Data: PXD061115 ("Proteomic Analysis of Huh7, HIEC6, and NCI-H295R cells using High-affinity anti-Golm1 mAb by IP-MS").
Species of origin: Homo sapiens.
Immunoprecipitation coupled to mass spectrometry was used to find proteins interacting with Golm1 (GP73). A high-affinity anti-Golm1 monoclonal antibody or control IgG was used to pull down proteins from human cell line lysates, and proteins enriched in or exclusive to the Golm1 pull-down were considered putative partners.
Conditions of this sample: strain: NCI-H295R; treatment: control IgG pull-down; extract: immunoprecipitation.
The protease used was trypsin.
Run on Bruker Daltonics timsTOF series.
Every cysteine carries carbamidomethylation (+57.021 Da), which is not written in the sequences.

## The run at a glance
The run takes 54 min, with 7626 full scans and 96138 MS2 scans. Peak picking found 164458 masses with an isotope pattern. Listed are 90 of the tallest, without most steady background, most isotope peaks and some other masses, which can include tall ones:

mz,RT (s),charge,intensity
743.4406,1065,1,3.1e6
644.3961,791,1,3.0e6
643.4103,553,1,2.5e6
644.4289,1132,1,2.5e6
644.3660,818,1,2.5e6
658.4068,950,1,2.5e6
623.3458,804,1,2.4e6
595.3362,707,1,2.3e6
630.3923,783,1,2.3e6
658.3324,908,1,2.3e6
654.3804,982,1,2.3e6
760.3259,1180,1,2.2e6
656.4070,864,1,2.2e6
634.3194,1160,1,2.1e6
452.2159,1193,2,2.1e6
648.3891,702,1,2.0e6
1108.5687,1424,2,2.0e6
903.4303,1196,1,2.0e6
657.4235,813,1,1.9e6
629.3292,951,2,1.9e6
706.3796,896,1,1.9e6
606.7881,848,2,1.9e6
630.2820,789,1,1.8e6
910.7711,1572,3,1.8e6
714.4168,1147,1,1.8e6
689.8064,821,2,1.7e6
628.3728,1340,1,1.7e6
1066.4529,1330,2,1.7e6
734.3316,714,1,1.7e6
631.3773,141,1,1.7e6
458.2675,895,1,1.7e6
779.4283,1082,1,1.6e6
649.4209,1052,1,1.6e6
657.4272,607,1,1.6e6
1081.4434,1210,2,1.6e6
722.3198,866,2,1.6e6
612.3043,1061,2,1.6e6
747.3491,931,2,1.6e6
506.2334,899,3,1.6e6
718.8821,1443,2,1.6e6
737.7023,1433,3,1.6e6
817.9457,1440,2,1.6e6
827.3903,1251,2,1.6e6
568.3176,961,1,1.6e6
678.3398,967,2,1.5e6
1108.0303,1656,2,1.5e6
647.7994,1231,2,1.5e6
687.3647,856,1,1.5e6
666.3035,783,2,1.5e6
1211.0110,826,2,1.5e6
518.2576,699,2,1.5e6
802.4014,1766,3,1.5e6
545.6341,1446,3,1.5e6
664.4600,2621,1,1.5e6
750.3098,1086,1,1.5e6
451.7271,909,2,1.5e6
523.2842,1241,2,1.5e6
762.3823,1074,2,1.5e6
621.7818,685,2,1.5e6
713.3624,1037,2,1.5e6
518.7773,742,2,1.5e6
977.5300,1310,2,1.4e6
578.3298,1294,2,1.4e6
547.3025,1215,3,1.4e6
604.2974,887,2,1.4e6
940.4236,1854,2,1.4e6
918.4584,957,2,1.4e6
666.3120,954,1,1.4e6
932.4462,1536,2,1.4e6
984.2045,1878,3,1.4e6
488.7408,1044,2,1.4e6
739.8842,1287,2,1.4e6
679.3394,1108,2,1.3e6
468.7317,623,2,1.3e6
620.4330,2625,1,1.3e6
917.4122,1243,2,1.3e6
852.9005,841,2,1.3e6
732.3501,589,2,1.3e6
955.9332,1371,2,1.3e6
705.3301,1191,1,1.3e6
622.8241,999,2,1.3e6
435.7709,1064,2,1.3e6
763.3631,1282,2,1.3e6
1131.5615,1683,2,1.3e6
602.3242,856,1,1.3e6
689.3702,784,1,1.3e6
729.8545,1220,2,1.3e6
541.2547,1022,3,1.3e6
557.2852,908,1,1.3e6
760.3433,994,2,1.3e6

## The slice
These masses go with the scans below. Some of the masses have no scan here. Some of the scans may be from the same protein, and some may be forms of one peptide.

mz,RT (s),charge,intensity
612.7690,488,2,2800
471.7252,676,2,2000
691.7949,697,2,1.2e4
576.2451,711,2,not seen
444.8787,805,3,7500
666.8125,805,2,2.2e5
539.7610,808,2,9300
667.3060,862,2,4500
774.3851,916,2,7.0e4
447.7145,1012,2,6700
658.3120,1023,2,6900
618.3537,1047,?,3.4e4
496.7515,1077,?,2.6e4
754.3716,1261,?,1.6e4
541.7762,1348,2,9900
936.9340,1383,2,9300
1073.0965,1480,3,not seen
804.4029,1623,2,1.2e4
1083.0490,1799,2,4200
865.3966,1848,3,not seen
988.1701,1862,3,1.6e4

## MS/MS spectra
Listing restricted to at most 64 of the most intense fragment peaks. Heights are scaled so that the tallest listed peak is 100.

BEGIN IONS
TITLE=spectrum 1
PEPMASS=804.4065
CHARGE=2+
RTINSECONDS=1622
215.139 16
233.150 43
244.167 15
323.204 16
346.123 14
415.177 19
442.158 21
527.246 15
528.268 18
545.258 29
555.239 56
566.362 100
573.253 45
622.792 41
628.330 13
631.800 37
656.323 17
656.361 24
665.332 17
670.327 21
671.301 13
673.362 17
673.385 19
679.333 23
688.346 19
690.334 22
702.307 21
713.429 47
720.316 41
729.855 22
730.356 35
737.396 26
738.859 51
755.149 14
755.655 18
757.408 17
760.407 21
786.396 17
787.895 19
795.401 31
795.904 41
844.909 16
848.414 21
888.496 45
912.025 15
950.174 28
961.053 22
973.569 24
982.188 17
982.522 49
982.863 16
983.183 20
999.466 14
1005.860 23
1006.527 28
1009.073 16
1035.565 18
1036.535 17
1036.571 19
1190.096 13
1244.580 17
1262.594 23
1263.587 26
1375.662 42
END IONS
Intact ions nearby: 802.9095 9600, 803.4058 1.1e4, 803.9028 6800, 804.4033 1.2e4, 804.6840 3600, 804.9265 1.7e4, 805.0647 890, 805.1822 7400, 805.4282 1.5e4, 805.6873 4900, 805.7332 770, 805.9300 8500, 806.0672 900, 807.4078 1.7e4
Possible peptides:
* ESEGGLFKPTDTLTL [99%]
What each peak is:
| m/z | ion |
|---|---|
| 215.14 | y2-18 |
| 233.15 | y2 |
| 346.12 | b3 |
| 442.16 | b5-18 |
| 528.27 | internal PTDTL |
| 545.26 | a6 |
| 555.24 | b6-18 |
| 573.25 | b6 |
| 622.79 | b12-18(2+) |
| 631.80 | b12(2+) |
| 679.33 | b13-18(2+) |
| 688.35 | b13(2+) |
| 702.31 | b7-18 |
| 720.32 | b7 |
| 729.86 | b14-18(2+) |
| 730.36 | b14-17(2+) |
| 738.86 | b14(2+) |
| 760.41 | y7 |
| 795.40 | parent-18(2+) |
| 795.90 | parent-17(2+) |
| 848.41 | b8 |
| 888.50 | y8 |
| 1035.57 | y9 |
| 1036.57 | y9 M+1 |
| 1244.58 | b12-18 |
| 1262.59 | b12 |
| 1263.59 | b12 M+1 |
| 1375.66 | b13 |

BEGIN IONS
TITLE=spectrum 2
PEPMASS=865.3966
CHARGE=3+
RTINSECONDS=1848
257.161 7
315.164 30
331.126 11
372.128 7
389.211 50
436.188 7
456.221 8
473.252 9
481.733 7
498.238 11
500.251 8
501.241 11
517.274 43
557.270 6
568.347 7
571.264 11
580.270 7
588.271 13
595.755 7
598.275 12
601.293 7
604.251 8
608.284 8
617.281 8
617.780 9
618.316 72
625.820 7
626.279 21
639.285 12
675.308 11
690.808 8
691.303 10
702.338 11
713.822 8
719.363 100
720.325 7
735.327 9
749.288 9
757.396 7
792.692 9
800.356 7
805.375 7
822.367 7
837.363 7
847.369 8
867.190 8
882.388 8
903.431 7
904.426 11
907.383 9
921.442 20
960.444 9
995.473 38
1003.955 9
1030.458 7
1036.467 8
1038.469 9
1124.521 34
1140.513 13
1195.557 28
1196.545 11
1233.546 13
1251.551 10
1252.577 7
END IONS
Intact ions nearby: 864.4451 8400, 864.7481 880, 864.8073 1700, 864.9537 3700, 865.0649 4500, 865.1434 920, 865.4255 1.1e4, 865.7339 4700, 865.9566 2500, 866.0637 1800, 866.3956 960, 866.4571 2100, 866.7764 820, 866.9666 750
Possible peptides:
* SLNWSSFVDNTFAEEFTTQNQK as its M+1 isotope [90%]
Source protein: LIM domain and actin-binding protein 1 (LIMA1, Q9UHB6)
What each peak is:
| m/z | ion |
|---|---|
| 257.16 | y2-18 |
| 315.16 | b3 |
| 389.21 | y3 |
| 498.24 | y8(2+) |
| 500.25 | y4-17 |
| 501.24 | b4 |
| 517.27 | y4 |
| 588.27 | b5 |
| 598.28 | y10(2+) |
| 601.29 | y5-17 |
| 618.32 | y5 |
| 675.31 | b6 |
| 702.34 | y6-17 |
| 713.82 | y12-17(2+) |
| 719.36 | y6 |
| 822.37 | b7 |
| 903.43 | b8-18 |
| 904.43 | b8-17 |
| 921.44 | b8 |
| 995.47 | y8 |
| 1036.47 | b9 |
| 1038.47 | y18-17(2+) |
| 1124.52 | y9 |
| 1195.56 | y10 |
| 1233.55 | b11-18 |
| 1251.55 | b11 |

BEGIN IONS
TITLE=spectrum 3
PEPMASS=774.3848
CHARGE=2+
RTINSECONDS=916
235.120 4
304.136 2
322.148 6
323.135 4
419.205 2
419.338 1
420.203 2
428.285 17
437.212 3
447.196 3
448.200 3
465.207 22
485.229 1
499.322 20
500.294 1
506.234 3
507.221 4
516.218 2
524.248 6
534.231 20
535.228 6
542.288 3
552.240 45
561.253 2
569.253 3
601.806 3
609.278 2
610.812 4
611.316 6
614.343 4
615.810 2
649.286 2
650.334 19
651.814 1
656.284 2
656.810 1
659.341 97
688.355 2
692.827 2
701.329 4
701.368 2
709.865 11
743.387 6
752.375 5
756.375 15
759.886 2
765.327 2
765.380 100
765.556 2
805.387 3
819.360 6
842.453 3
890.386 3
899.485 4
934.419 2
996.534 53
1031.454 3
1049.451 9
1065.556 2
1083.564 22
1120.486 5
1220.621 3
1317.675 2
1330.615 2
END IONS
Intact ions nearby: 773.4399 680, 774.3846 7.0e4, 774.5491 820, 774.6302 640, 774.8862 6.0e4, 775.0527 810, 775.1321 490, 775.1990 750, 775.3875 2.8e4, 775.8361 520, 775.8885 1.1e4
Possible peptides:
* ETPHSPGVEDAPIAK [99%]
Source protein: LIM domain and actin-binding protein 1 (LIMA1, Q9UHB6)
What each peak is:
| m/z | ion |
|---|---|
| 235.12 | internal PH |
| 322.15 | internal PHS |
| 419.21 | internal PHSP |
| 428.29 | y4 |
| 437.21 | a4 |
| 447.20 | b4-18 |
| 465.21 | b4 |
| 499.32 | y5 |
| 516.22 | b10-18(2+) |
| 524.25 | a5 |
| 534.23 | b5-18 |
| 542.29 | y11(2+) |
| 552.24 | b5 |
| 569.25 | internal PGVEDA |
| 601.81 | y12-18(2+) |
| 609.28 | b12(2+) |
| 610.81 | y12(2+) |
| 614.34 | y6 |
| 649.29 | b6 |
| 650.33 | y13-18(2+) |
| 656.81 | b13-18(2+) |
| 659.34 | y13(2+) |
| 701.33 | b14(2+) |
| 709.87 | y14(2+) |
| 743.39 | y7 |
| 765.38 | parent-18(2+) |
| 805.39 | b8 |
| 842.45 | y8 |
| 899.49 | y9 |
| 934.42 | b9 |
| 996.53 | y10 |
| 1031.45 | b10-18 |
| 1049.45 | b10 |
| 1065.56 | y11-18 |
| 1083.56 | y11 |
| 1120.49 | b11 |
| 1220.62 | y12 |
| 1317.68 | y13 |
| 1330.62 | b13 |

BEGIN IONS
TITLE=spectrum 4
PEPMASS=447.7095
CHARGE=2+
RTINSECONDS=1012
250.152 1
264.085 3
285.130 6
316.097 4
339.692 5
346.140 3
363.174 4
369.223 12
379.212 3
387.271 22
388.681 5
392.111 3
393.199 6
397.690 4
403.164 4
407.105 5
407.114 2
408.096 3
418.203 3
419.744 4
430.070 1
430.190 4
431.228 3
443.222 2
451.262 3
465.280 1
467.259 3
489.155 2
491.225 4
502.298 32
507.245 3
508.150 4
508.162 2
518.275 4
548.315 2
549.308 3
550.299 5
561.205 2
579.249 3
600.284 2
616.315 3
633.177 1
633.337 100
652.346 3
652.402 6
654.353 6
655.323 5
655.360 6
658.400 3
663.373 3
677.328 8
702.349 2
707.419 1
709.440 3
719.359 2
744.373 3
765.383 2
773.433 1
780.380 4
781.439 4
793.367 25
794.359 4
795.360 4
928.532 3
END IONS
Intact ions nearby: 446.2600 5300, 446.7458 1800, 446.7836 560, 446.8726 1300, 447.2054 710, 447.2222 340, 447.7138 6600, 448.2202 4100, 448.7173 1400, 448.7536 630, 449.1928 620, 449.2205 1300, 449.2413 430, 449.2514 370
Possible peptides:
* TCMDVLR [95%]
Source protein: Kinesin-like protein KIF23 (KIF23, Q02241)
What each peak is:
| m/z | ion |
|---|---|
| 346.14 | internal MDV |
| 387.27 | y3 |
| 388.68 | y6-17(2+) |
| 407.11 | internal CMD |
| 502.30 | y4 |
| 508.15 | b4 |
| 616.32 | y5-17 |
| 633.34 | y5 |
| 793.37 | y6 |

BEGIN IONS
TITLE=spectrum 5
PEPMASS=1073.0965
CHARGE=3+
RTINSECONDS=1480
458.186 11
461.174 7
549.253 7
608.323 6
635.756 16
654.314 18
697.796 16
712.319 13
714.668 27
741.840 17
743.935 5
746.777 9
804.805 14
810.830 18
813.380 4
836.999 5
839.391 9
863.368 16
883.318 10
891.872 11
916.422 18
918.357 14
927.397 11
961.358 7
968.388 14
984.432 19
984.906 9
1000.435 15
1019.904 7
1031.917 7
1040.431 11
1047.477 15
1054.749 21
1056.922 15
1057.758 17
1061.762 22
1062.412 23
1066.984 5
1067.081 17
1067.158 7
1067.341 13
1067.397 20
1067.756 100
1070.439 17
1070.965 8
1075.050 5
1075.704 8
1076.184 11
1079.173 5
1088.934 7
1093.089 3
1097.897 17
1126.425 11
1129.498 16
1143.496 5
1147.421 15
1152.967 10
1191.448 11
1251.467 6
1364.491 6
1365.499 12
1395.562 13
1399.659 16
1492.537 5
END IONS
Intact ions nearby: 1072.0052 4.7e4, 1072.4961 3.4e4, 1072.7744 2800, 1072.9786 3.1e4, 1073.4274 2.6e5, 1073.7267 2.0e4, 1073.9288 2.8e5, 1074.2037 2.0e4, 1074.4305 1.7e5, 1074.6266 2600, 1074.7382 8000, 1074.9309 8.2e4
Possible peptides: unassigned

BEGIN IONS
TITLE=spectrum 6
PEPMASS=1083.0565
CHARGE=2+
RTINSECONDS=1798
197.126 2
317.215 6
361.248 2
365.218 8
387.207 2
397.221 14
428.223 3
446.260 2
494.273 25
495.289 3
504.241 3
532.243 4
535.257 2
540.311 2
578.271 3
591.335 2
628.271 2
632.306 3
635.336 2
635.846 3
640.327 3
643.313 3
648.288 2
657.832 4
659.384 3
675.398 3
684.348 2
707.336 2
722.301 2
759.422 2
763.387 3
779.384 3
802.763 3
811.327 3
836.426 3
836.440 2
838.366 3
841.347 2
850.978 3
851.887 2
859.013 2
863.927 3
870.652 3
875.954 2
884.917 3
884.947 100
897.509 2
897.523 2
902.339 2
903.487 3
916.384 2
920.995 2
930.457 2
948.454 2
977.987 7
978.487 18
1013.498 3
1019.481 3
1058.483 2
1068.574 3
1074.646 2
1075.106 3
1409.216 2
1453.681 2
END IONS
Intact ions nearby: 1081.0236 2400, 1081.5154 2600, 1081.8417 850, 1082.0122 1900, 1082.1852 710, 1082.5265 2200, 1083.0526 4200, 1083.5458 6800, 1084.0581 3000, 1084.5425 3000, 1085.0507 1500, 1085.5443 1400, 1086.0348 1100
Possible peptides:
* [+26.0157]-IAWPPPTELGSSGSALEEGIK [40%]
* none of these [60%]
Source protein: LIM domain and actin-binding protein 1 (LIMA1, Q9UHB6), if the peptide is right
What each peak is:
| m/z | ion |
|---|---|
| 317.22 | y3 |
| 397.22 | b3 |
| 446.26 | y4 |
| 494.27 | b4 |
| 635.34 | internal PPPTEL |
| 759.42 | y7 |
| 779.38 | y16-17(2+) |
| 836.43 | y17(2+) |
| 875.95 | y18-18(2+) |
| 884.95 | y18(2+) |
| 977.99 | y19(2+) |
| 1013.50 | y20(2+) |

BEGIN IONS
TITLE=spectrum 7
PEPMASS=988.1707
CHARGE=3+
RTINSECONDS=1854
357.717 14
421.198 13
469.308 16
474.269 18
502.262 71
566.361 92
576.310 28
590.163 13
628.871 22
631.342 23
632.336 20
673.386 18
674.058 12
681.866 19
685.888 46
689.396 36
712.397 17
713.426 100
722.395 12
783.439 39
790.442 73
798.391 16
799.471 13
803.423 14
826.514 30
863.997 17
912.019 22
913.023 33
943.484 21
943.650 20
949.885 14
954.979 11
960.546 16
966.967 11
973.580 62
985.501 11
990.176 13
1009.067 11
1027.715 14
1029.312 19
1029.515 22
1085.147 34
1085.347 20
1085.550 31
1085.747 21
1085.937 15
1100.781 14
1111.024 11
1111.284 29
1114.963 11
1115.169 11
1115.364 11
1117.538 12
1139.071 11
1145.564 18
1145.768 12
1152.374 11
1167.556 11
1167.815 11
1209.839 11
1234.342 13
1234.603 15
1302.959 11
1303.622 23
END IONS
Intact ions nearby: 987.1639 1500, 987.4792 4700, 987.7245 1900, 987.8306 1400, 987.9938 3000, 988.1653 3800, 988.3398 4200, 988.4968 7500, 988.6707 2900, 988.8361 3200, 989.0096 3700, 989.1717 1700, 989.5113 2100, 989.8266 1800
Possible peptides:
* CPTCHKCPVPELLGGPSVFIFPPKPK [90%]
What each peak is:
| m/z | ion |
|---|---|
| 469.31 | y4 |
| 566.36 | y5 |
| 628.87 | y11(2+) |
| 685.89 | y13(2+) |
| 713.43 | y6 |
| 826.51 | y7 |
| 912.02 | y17(2+) |
| 973.58 | y8 |

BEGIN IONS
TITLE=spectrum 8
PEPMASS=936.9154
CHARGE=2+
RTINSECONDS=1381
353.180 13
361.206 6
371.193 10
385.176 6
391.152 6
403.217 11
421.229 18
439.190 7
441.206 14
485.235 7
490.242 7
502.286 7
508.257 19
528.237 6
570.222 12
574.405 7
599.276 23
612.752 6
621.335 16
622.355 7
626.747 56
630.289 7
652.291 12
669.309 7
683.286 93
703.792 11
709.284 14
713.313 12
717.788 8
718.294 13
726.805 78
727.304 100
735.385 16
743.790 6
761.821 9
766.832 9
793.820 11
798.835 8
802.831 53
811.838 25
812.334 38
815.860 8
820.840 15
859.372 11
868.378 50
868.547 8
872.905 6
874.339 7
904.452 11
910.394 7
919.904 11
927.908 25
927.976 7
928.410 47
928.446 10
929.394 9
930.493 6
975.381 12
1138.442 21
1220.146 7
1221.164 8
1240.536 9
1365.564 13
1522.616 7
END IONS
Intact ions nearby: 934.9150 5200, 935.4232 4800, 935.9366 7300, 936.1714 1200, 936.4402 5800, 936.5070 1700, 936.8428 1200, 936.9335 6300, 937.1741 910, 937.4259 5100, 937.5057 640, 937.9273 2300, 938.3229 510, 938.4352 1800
Possible peptides:
* TPQNSADCTYNLSSTLT [99%]
What each peak is:
| m/z | ion |
|---|---|
| 403.22 | y4-18 |
| 421.23 | y4 |
| 441.21 | b4 |
| 490.24 | y5-18 |
| 508.26 | y5 |
| 528.24 | b5 |
| 599.28 | b6 |
| 621.34 | y6 |
| 735.39 | y7 |
| 874.34 | b8 |
| 927.91 | parent-18(2+) |
| 928.41 | parent-17(2+) |
| 975.38 | b9 |
| 1138.44 | b10 |
| 1365.56 | b12 |
| 1522.62 | b14-17 |

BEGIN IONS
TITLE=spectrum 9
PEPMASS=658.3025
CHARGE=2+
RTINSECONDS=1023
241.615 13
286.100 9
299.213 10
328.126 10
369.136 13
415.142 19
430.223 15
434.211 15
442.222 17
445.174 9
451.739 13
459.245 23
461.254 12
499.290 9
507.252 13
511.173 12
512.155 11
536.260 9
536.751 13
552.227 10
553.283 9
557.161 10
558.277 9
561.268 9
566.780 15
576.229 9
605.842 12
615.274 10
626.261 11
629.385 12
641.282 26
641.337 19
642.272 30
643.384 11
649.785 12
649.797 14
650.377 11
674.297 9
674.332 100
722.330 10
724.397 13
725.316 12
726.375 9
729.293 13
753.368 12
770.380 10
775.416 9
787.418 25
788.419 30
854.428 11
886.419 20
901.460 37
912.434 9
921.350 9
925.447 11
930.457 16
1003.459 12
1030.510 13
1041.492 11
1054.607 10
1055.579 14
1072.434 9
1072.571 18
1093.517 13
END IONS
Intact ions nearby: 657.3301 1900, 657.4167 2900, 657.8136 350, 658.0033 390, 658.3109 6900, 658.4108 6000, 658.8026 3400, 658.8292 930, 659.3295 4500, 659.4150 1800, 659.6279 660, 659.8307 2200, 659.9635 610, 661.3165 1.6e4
Possible peptides:
* SN[-17.0265]TENLSQHFR [70%]
* none of these [30%]
Source protein: LIM domain and actin-binding protein 1 (LIMA1, Q9UHB6), if the peptide is right
What each peak is:
| m/z | ion |
|---|---|
| 286.10 | b3 |
| 415.14 | b4 |
| 442.22 | y3-17 |
| 459.25 | y3 |
| 511.17 | b5-18 |
| 512.16 | b5-17 |
| 642.27 | b6 |
| 649.80 | parent-17(2+) |
| 674.33 | y5 |
| 729.29 | b7 |
| 770.38 | y6-17 |
| 787.42 | y6 |
| 901.46 | y7 |
| 1030.51 | y8 |

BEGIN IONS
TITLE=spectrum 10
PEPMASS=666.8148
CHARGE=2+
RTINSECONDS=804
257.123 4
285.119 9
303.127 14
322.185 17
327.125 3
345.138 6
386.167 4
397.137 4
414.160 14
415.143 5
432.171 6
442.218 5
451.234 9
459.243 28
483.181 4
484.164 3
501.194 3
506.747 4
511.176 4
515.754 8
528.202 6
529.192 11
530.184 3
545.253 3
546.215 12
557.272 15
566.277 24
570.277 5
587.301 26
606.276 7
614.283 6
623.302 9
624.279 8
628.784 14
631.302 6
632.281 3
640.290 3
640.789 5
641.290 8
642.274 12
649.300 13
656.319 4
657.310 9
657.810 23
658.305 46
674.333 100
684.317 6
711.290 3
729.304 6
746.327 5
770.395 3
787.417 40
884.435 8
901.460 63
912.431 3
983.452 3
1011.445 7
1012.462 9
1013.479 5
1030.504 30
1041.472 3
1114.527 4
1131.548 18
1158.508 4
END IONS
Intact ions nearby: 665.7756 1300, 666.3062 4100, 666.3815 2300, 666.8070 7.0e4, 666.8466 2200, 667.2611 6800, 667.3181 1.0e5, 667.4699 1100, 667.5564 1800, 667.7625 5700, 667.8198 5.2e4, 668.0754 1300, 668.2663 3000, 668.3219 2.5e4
Possible peptides:
* SNTENLSQHFR [99%]
Source protein: LIM domain and actin-binding protein 1 (LIMA1, Q9UHB6)
What each peak is:
| m/z | ion |
|---|---|
| 285.12 | b3-18 |
| 303.13 | b3 |
| 322.19 | y2 |
| 327.13 | internal NTE-18 |
| 345.14 | internal NTE |
| 414.16 | b4-18 |
| 415.14 | b4-17 |
| 432.17 | b4 |
| 442.22 | y3-17 |
| 451.23 | y7(2+) |
| 459.24 | y3 |
| 506.75 | y8-18(2+) |
| 515.75 | y8(2+) |
| 528.20 | b5-18 |
| 529.19 | b5-17 |
| 546.22 | b5 |
| 557.27 | y9-18(2+) |
| 566.28 | y9(2+) |
| 570.28 | y4-17 |
| 587.30 | y4 |
| 623.30 | y10(2+) |
| 641.29 | b6-18 |
| 642.27 | b6-17 |
| 656.32 | y5-18 |
| 657.31 | y5-17 |
| 657.81 | parent-18(2+) |
| 658.31 | parent-17(2+) |
| 674.33 | y5 |
| 729.30 | b7-17 |
| 746.33 | b7 |
| 770.40 | y6-17 |
| 787.42 | y6 |
| 884.44 | y7-17 |
| 901.46 | y7 |
| 983.45 | a9 |
| 1011.45 | b9 |
| 1013.48 | y8-17 |
| 1030.50 | y8 |
| 1114.53 | y9-17 |
| 1131.55 | y9 |
| 1158.51 | b10 |

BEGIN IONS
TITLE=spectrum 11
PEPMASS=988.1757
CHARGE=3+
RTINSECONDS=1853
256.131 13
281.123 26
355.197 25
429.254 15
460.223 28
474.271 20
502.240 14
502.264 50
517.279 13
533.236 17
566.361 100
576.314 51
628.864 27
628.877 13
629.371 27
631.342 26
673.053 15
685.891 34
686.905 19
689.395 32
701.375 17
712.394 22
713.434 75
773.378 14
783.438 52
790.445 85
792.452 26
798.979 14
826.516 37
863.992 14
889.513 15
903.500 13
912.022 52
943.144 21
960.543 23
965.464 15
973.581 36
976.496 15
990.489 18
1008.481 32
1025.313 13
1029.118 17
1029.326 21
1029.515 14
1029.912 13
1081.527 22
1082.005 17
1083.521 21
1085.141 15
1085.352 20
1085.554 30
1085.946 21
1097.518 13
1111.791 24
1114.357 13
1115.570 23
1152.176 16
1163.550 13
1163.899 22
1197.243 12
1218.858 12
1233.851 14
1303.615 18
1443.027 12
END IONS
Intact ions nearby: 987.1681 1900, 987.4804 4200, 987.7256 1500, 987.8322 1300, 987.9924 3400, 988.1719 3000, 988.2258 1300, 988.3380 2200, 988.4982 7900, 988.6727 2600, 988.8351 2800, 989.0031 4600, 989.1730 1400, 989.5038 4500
Same precursor as scan 7 and at about the same time. Recurring here: scan 7's y5, y6, y7, y8, y11(2+), y13(2+) and y17(2+).
Possible peptides:
* CPTCHKCPVPELLGGPSVFIFPPKPK [90%]
What each peak is:
| m/z | ion |
|---|---|
| 566.36 | y5 |
| 628.88 | y11(2+) |
| 685.89 | y13(2+) |
| 713.43 | y6 |
| 798.98 | y15(2+) |
| 826.52 | y7 |
| 903.50 | y17-17(2+) |
| 912.02 | y17(2+) |
| 973.58 | y8 |

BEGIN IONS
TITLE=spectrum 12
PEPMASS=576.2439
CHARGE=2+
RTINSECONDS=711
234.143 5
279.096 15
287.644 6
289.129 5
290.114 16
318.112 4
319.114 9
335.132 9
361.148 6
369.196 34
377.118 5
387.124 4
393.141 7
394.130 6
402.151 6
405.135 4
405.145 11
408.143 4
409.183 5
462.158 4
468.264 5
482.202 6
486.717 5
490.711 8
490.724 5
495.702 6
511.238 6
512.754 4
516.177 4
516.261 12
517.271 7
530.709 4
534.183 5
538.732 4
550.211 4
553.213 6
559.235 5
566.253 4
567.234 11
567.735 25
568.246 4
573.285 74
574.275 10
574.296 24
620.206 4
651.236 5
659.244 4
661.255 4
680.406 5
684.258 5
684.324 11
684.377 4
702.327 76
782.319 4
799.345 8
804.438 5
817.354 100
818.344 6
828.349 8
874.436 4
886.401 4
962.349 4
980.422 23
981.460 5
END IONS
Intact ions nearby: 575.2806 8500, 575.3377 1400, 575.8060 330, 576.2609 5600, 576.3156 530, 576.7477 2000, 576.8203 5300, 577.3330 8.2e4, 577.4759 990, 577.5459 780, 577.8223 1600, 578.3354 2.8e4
Possible peptides:
* GNYDEGFGHR [99%]
Source protein: LIM domain and actin-binding protein 1 (LIMA1, Q9UHB6)
What each peak is:
| m/z | ion |
|---|---|
| 279.10 | internal YD |
| 335.13 | b3 |
| 369.20 | y3 |
| 409.18 | y7(2+) |
| 482.20 | y8-17(2+) |
| 490.71 | y8(2+) |
| 516.26 | y4 |
| 538.73 | y9-18(2+) |
| 567.23 | parent-18(2+) |
| 567.74 | parent-17(2+) |
| 573.29 | y5 |
| 702.33 | y6 |
| 799.35 | y7-18 |
| 817.35 | y7 |
| 980.42 | y8 |

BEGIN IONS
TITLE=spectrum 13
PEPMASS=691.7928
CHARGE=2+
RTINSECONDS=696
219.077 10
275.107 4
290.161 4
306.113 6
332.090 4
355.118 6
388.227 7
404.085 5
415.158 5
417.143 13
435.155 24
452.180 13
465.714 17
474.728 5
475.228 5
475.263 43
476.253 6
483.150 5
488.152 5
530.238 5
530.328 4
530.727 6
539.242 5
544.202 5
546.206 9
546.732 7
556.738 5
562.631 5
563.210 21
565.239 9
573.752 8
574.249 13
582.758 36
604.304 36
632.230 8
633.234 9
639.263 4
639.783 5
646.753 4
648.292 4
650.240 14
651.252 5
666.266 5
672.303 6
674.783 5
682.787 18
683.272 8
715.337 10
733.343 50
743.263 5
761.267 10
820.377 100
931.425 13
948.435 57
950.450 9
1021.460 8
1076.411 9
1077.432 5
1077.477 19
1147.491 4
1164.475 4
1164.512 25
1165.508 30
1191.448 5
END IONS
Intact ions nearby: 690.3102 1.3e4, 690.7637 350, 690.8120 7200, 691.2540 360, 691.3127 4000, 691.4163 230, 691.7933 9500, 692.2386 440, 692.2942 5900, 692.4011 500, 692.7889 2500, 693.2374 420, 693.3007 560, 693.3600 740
Possible peptides:
* SMSEQSEESVGGR [99%]
Source protein: LIM domain and actin-binding protein 1 (LIMA1, Q9UHB6)
What each peak is:
| m/z | ion |
|---|---|
| 219.08 | b2 |
| 306.11 | b3 |
| 388.23 | y4 |
| 417.14 | b4-18 |
| 435.16 | b4 |
| 465.71 | y9-18(2+) |
| 474.73 | y9(2+) |
| 475.23 | y9(2+) M+1 |
| 475.26 | y5 |
| 530.24 | y10-18(2+) |
| 530.73 | y10-17(2+) |
| 539.24 | y10(2+) |
| 563.21 | b5 |
| 573.75 | y11-18(2+) |
| 574.25 | y11-17(2+) |
| 582.76 | y11(2+) |
| 604.30 | y6 |
| 632.23 | b6-18 |
| 639.26 | y12-18(2+) |
| 650.24 | b6 |
| 682.79 | parent-18(2+) |
| 683.27 | parent-17(2+) |
| 715.34 | y7-18 |
| 733.34 | y7 |
| 761.27 | b7-18 |
| 820.38 | y8 |
| 948.44 | y9 |
| 1076.41 | b10-18 |
| 1077.48 | y10 |
| 1147.49 | y11-17 |
| 1164.51 | y11 |
| 1165.51 | y11 M+1 |
| 1191.45 | b12-17 |

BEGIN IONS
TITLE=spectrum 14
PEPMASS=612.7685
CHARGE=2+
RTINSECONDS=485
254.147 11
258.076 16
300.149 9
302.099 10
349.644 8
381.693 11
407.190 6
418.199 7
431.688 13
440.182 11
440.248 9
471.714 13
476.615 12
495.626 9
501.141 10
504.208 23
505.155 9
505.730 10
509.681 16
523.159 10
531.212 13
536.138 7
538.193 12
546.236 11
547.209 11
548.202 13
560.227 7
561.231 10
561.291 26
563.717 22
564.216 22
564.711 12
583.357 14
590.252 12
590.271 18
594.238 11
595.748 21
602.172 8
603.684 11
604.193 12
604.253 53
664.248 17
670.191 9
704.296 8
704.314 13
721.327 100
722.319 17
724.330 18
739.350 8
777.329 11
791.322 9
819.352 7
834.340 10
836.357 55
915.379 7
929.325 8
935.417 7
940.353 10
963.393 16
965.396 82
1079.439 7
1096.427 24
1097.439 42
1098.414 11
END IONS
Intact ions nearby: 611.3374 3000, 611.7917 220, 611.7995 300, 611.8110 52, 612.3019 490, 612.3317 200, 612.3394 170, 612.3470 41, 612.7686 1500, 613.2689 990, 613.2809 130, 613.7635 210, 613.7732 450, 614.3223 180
Possible peptides:
* KMEN[+0.9840]CLGESR [99%]
Source protein: LIM domain and actin-binding protein 1 (LIMA1, Q9UHB6)
What each peak is:
| m/z | ion |
|---|---|
| 504.21 | b4 |
| 561.29 | y5 |
| 604.25 | parent-17(2+) |
| 664.25 | b5 |
| 704.30 | y6-17 |
| 721.33 | y6 |
| 777.33 | b6 |
| 834.34 | b7 |
| 836.36 | y7 |
| 963.39 | b8 |
| 965.40 | y8 |
| 1096.43 | y9 |

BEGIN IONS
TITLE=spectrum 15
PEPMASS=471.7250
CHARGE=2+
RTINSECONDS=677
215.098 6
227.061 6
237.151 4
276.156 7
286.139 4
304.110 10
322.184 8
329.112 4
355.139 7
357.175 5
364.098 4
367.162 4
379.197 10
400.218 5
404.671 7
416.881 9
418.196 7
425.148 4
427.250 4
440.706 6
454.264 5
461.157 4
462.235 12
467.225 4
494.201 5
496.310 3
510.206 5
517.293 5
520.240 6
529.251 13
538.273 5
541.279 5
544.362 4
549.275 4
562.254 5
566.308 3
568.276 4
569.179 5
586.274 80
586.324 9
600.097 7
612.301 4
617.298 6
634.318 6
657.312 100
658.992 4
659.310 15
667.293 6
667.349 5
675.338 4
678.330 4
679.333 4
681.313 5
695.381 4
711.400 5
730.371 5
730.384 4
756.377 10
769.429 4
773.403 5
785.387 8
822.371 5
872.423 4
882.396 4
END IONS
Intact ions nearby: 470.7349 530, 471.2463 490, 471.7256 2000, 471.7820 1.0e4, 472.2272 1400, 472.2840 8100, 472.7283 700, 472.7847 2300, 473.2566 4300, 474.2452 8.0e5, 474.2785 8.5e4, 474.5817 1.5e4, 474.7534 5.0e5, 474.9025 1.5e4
Possible peptides:
* ADVAGPRPC [99%]
Source protein: Smoothelin (SMTN, P53814)
What each peak is:
| m/z | ion |
|---|---|
| 286.14 | b3 |
| 357.18 | b4 |
| 529.25 | y4 |
| 586.27 | y5 |
| 657.31 | y6 |
| 667.35 | b7 |
| 756.38 | y7 |

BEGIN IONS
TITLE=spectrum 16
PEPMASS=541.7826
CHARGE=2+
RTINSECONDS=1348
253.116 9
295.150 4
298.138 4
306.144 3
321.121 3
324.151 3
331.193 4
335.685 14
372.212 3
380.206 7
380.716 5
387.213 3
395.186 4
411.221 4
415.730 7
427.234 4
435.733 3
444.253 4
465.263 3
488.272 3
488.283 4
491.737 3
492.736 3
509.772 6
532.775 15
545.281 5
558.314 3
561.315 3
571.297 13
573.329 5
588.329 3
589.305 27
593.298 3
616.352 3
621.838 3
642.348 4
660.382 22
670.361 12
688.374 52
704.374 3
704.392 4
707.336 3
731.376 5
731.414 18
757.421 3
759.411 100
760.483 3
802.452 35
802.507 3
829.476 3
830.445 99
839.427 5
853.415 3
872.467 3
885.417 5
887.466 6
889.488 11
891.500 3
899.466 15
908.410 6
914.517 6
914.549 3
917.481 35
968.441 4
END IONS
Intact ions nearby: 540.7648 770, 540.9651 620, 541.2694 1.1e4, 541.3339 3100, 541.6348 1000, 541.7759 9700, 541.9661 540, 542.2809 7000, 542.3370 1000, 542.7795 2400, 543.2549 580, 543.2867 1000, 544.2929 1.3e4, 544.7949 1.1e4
Possible peptides:
* SRPFTVAASF [99%]
Source protein: LIM domain and actin-binding protein 1 (LIMA1, Q9UHB6)
What each peak is:
| m/z | ion |
|---|---|
| 253.12 | y2 |
| 306.14 | y3-18 |
| 324.15 | y3 |
| 335.69 | b6-18(2+) |
| 380.21 | b7(2+) |
| 395.19 | y4 |
| 415.73 | b8(2+) |
| 532.78 | parent-18(2+) |
| 571.30 | b5-18 |
| 589.31 | b5 |
| 660.38 | a6 |
| 670.36 | b6-18 |
| 688.37 | b6 |
| 731.41 | a7 |
| 759.41 | b7 |
| 802.45 | a8 |
| 830.45 | b8 |
| 839.43 | y8 |
| 889.49 | a9 |
| 899.47 | b9-18 |
| 917.48 | b9 |

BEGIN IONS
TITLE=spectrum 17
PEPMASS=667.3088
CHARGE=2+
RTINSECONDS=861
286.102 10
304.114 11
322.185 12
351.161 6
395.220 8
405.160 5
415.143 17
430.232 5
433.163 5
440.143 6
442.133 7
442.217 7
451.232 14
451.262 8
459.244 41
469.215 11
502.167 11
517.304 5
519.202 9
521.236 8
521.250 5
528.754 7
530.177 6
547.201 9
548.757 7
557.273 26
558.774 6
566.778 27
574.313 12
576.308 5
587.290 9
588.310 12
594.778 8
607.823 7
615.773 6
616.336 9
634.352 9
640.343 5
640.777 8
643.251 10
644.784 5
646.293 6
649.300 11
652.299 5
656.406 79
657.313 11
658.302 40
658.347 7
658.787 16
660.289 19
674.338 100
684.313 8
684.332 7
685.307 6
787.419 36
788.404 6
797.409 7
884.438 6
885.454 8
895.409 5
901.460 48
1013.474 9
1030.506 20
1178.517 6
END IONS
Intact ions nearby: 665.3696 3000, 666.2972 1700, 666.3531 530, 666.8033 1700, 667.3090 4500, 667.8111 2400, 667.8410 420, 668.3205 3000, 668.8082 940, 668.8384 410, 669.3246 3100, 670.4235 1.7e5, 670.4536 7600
Relative to scan 10, this peptide measures about 0.99 Da heavier. Shared peaks include scan 10's y2, y3, y5, y6, y7, y7(2+) and y8. Shifted by that mass: that scan's b3 to 304.11, b4 to 433.16, b5 to 547.20.
Possible peptides:
* SN[+0.9840]TENLSQHFR [60%]
* none of these [40%]
Source protein: LIM domain and actin-binding protein 1 (LIMA1, Q9UHB6), if the peptide is right
What each peak is:
| m/z | ion |
|---|---|
| 286.10 | b3-18 |
| 304.11 | b3 |
| 322.19 | y2 |
| 405.16 | a4 |
| 415.14 | b4-18 |
| 433.16 | b4 |
| 442.22 | y3-17 |
| 451.23 | y7(2+) |
| 459.24 | y3 |
| 519.20 | a5 |
| 530.18 | b5-17 |
| 547.20 | b5 |
| 557.27 | y9-18(2+) |
| 643.25 | b6-17 |
| 657.31 | y5-17 |
| 658.30 | parent-18(2+) |
| 658.79 | parent-17(2+) |
| 660.29 | b6 |
| 674.34 | y5 |
| 787.42 | y6 |
| 884.44 | y7-17 |
| 901.46 | y7 |
| 1013.47 | y8-17 |
| 1030.51 | y8 |

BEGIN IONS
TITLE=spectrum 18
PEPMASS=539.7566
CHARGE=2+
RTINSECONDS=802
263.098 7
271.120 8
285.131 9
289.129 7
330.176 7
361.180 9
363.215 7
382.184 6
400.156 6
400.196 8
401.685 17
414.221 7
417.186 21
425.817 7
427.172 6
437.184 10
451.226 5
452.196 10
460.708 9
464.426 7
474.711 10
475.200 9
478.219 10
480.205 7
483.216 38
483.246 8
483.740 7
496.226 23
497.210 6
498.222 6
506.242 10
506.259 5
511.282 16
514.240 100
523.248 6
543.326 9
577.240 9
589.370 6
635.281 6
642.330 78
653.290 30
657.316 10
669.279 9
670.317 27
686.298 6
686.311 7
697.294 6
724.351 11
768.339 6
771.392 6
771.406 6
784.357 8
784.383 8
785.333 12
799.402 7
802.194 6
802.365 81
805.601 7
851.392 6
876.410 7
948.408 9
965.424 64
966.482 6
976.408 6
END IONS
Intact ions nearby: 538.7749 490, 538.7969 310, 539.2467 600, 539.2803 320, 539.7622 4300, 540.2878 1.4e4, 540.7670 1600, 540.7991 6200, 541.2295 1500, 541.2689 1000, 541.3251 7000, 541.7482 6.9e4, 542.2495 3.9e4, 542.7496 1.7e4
Possible peptides:
* IYCKPHFN [99%]
Source protein: LIM domain and actin-binding protein 1 (LIMA1, Q9UHB6)
What each peak is:
| m/z | ion |
|---|---|
| 263.10 | y2-17 |
| 285.13 | internal HF |
| 289.13 | internal CK |
| 382.18 | internal PHF |
| 400.16 | y3-17 |
| 400.20 | b6(2+) |
| 401.69 | y6(2+) |
| 417.19 | y3 |
| 437.18 | b3 |
| 452.20 | internal YCK |
| 483.22 | y7(2+) |
| 496.23 | y4-18 |
| 497.21 | y4-17 |
| 514.24 | y4 |
| 642.33 | y5 |
| 785.33 | y6-17 |
| 802.37 | y6 |
| 948.41 | y7-17 |
| 965.42 | y7 |

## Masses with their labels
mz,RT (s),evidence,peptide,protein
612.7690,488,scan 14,KMEN[+0.9840]CLGESR,LIMA1
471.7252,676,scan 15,ADVAGPRPC,SMTN
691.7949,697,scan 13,SMSEQSEESVGGR,LIMA1
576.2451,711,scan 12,GNYDEGFGHR,LIMA1
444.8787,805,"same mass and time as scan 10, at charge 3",SNTENLSQHFR,LIMA1
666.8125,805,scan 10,SNTENLSQHFR,LIMA1
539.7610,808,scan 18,IYCKPHFN,LIMA1
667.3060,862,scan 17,SN[+0.9840]TENLSQHFR (uncertain),"LIMA1, if the peptide is right"
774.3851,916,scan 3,ETPHSPGVEDAPIAK,LIMA1
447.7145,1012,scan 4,TCMDVLR,KIF23
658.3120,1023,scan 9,SN[-17.0265]TENLSQHFR (uncertain),"LIMA1, if the peptide is right"
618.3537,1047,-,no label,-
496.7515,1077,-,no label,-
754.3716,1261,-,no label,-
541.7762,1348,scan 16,SRPFTVAASF,LIMA1
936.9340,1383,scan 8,TPQNSADCTYNLSSTLT,-
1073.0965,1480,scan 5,no label,-
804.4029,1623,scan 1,ESEGGLFKPTDTLTL,-
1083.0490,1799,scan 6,[+26.0157]-IAWPPPTELGSSGSALEEGIK (only a guess),"LIMA1, if the peptide is right"
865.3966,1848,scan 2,SLNWSSFVDNTFAEEFTTQNQK as its M+1 isotope,LIMA1
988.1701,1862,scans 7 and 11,CPTCHKCPVPELLGGPSVFIFPPKPK,-

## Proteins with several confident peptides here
- Scans 2, 3, 10, 12, 13, 14, 16 and 18: 8 peptides of LIM domain and actin-binding protein 1 (LIMA1, Q9UHB6). These scans cover residues 55-65, 160-169, 436-443, 450-459, 486-500, 588-597, 617-629 and 704-725 of its 759 residues. Scans 6, 9 and 17 may belong here too.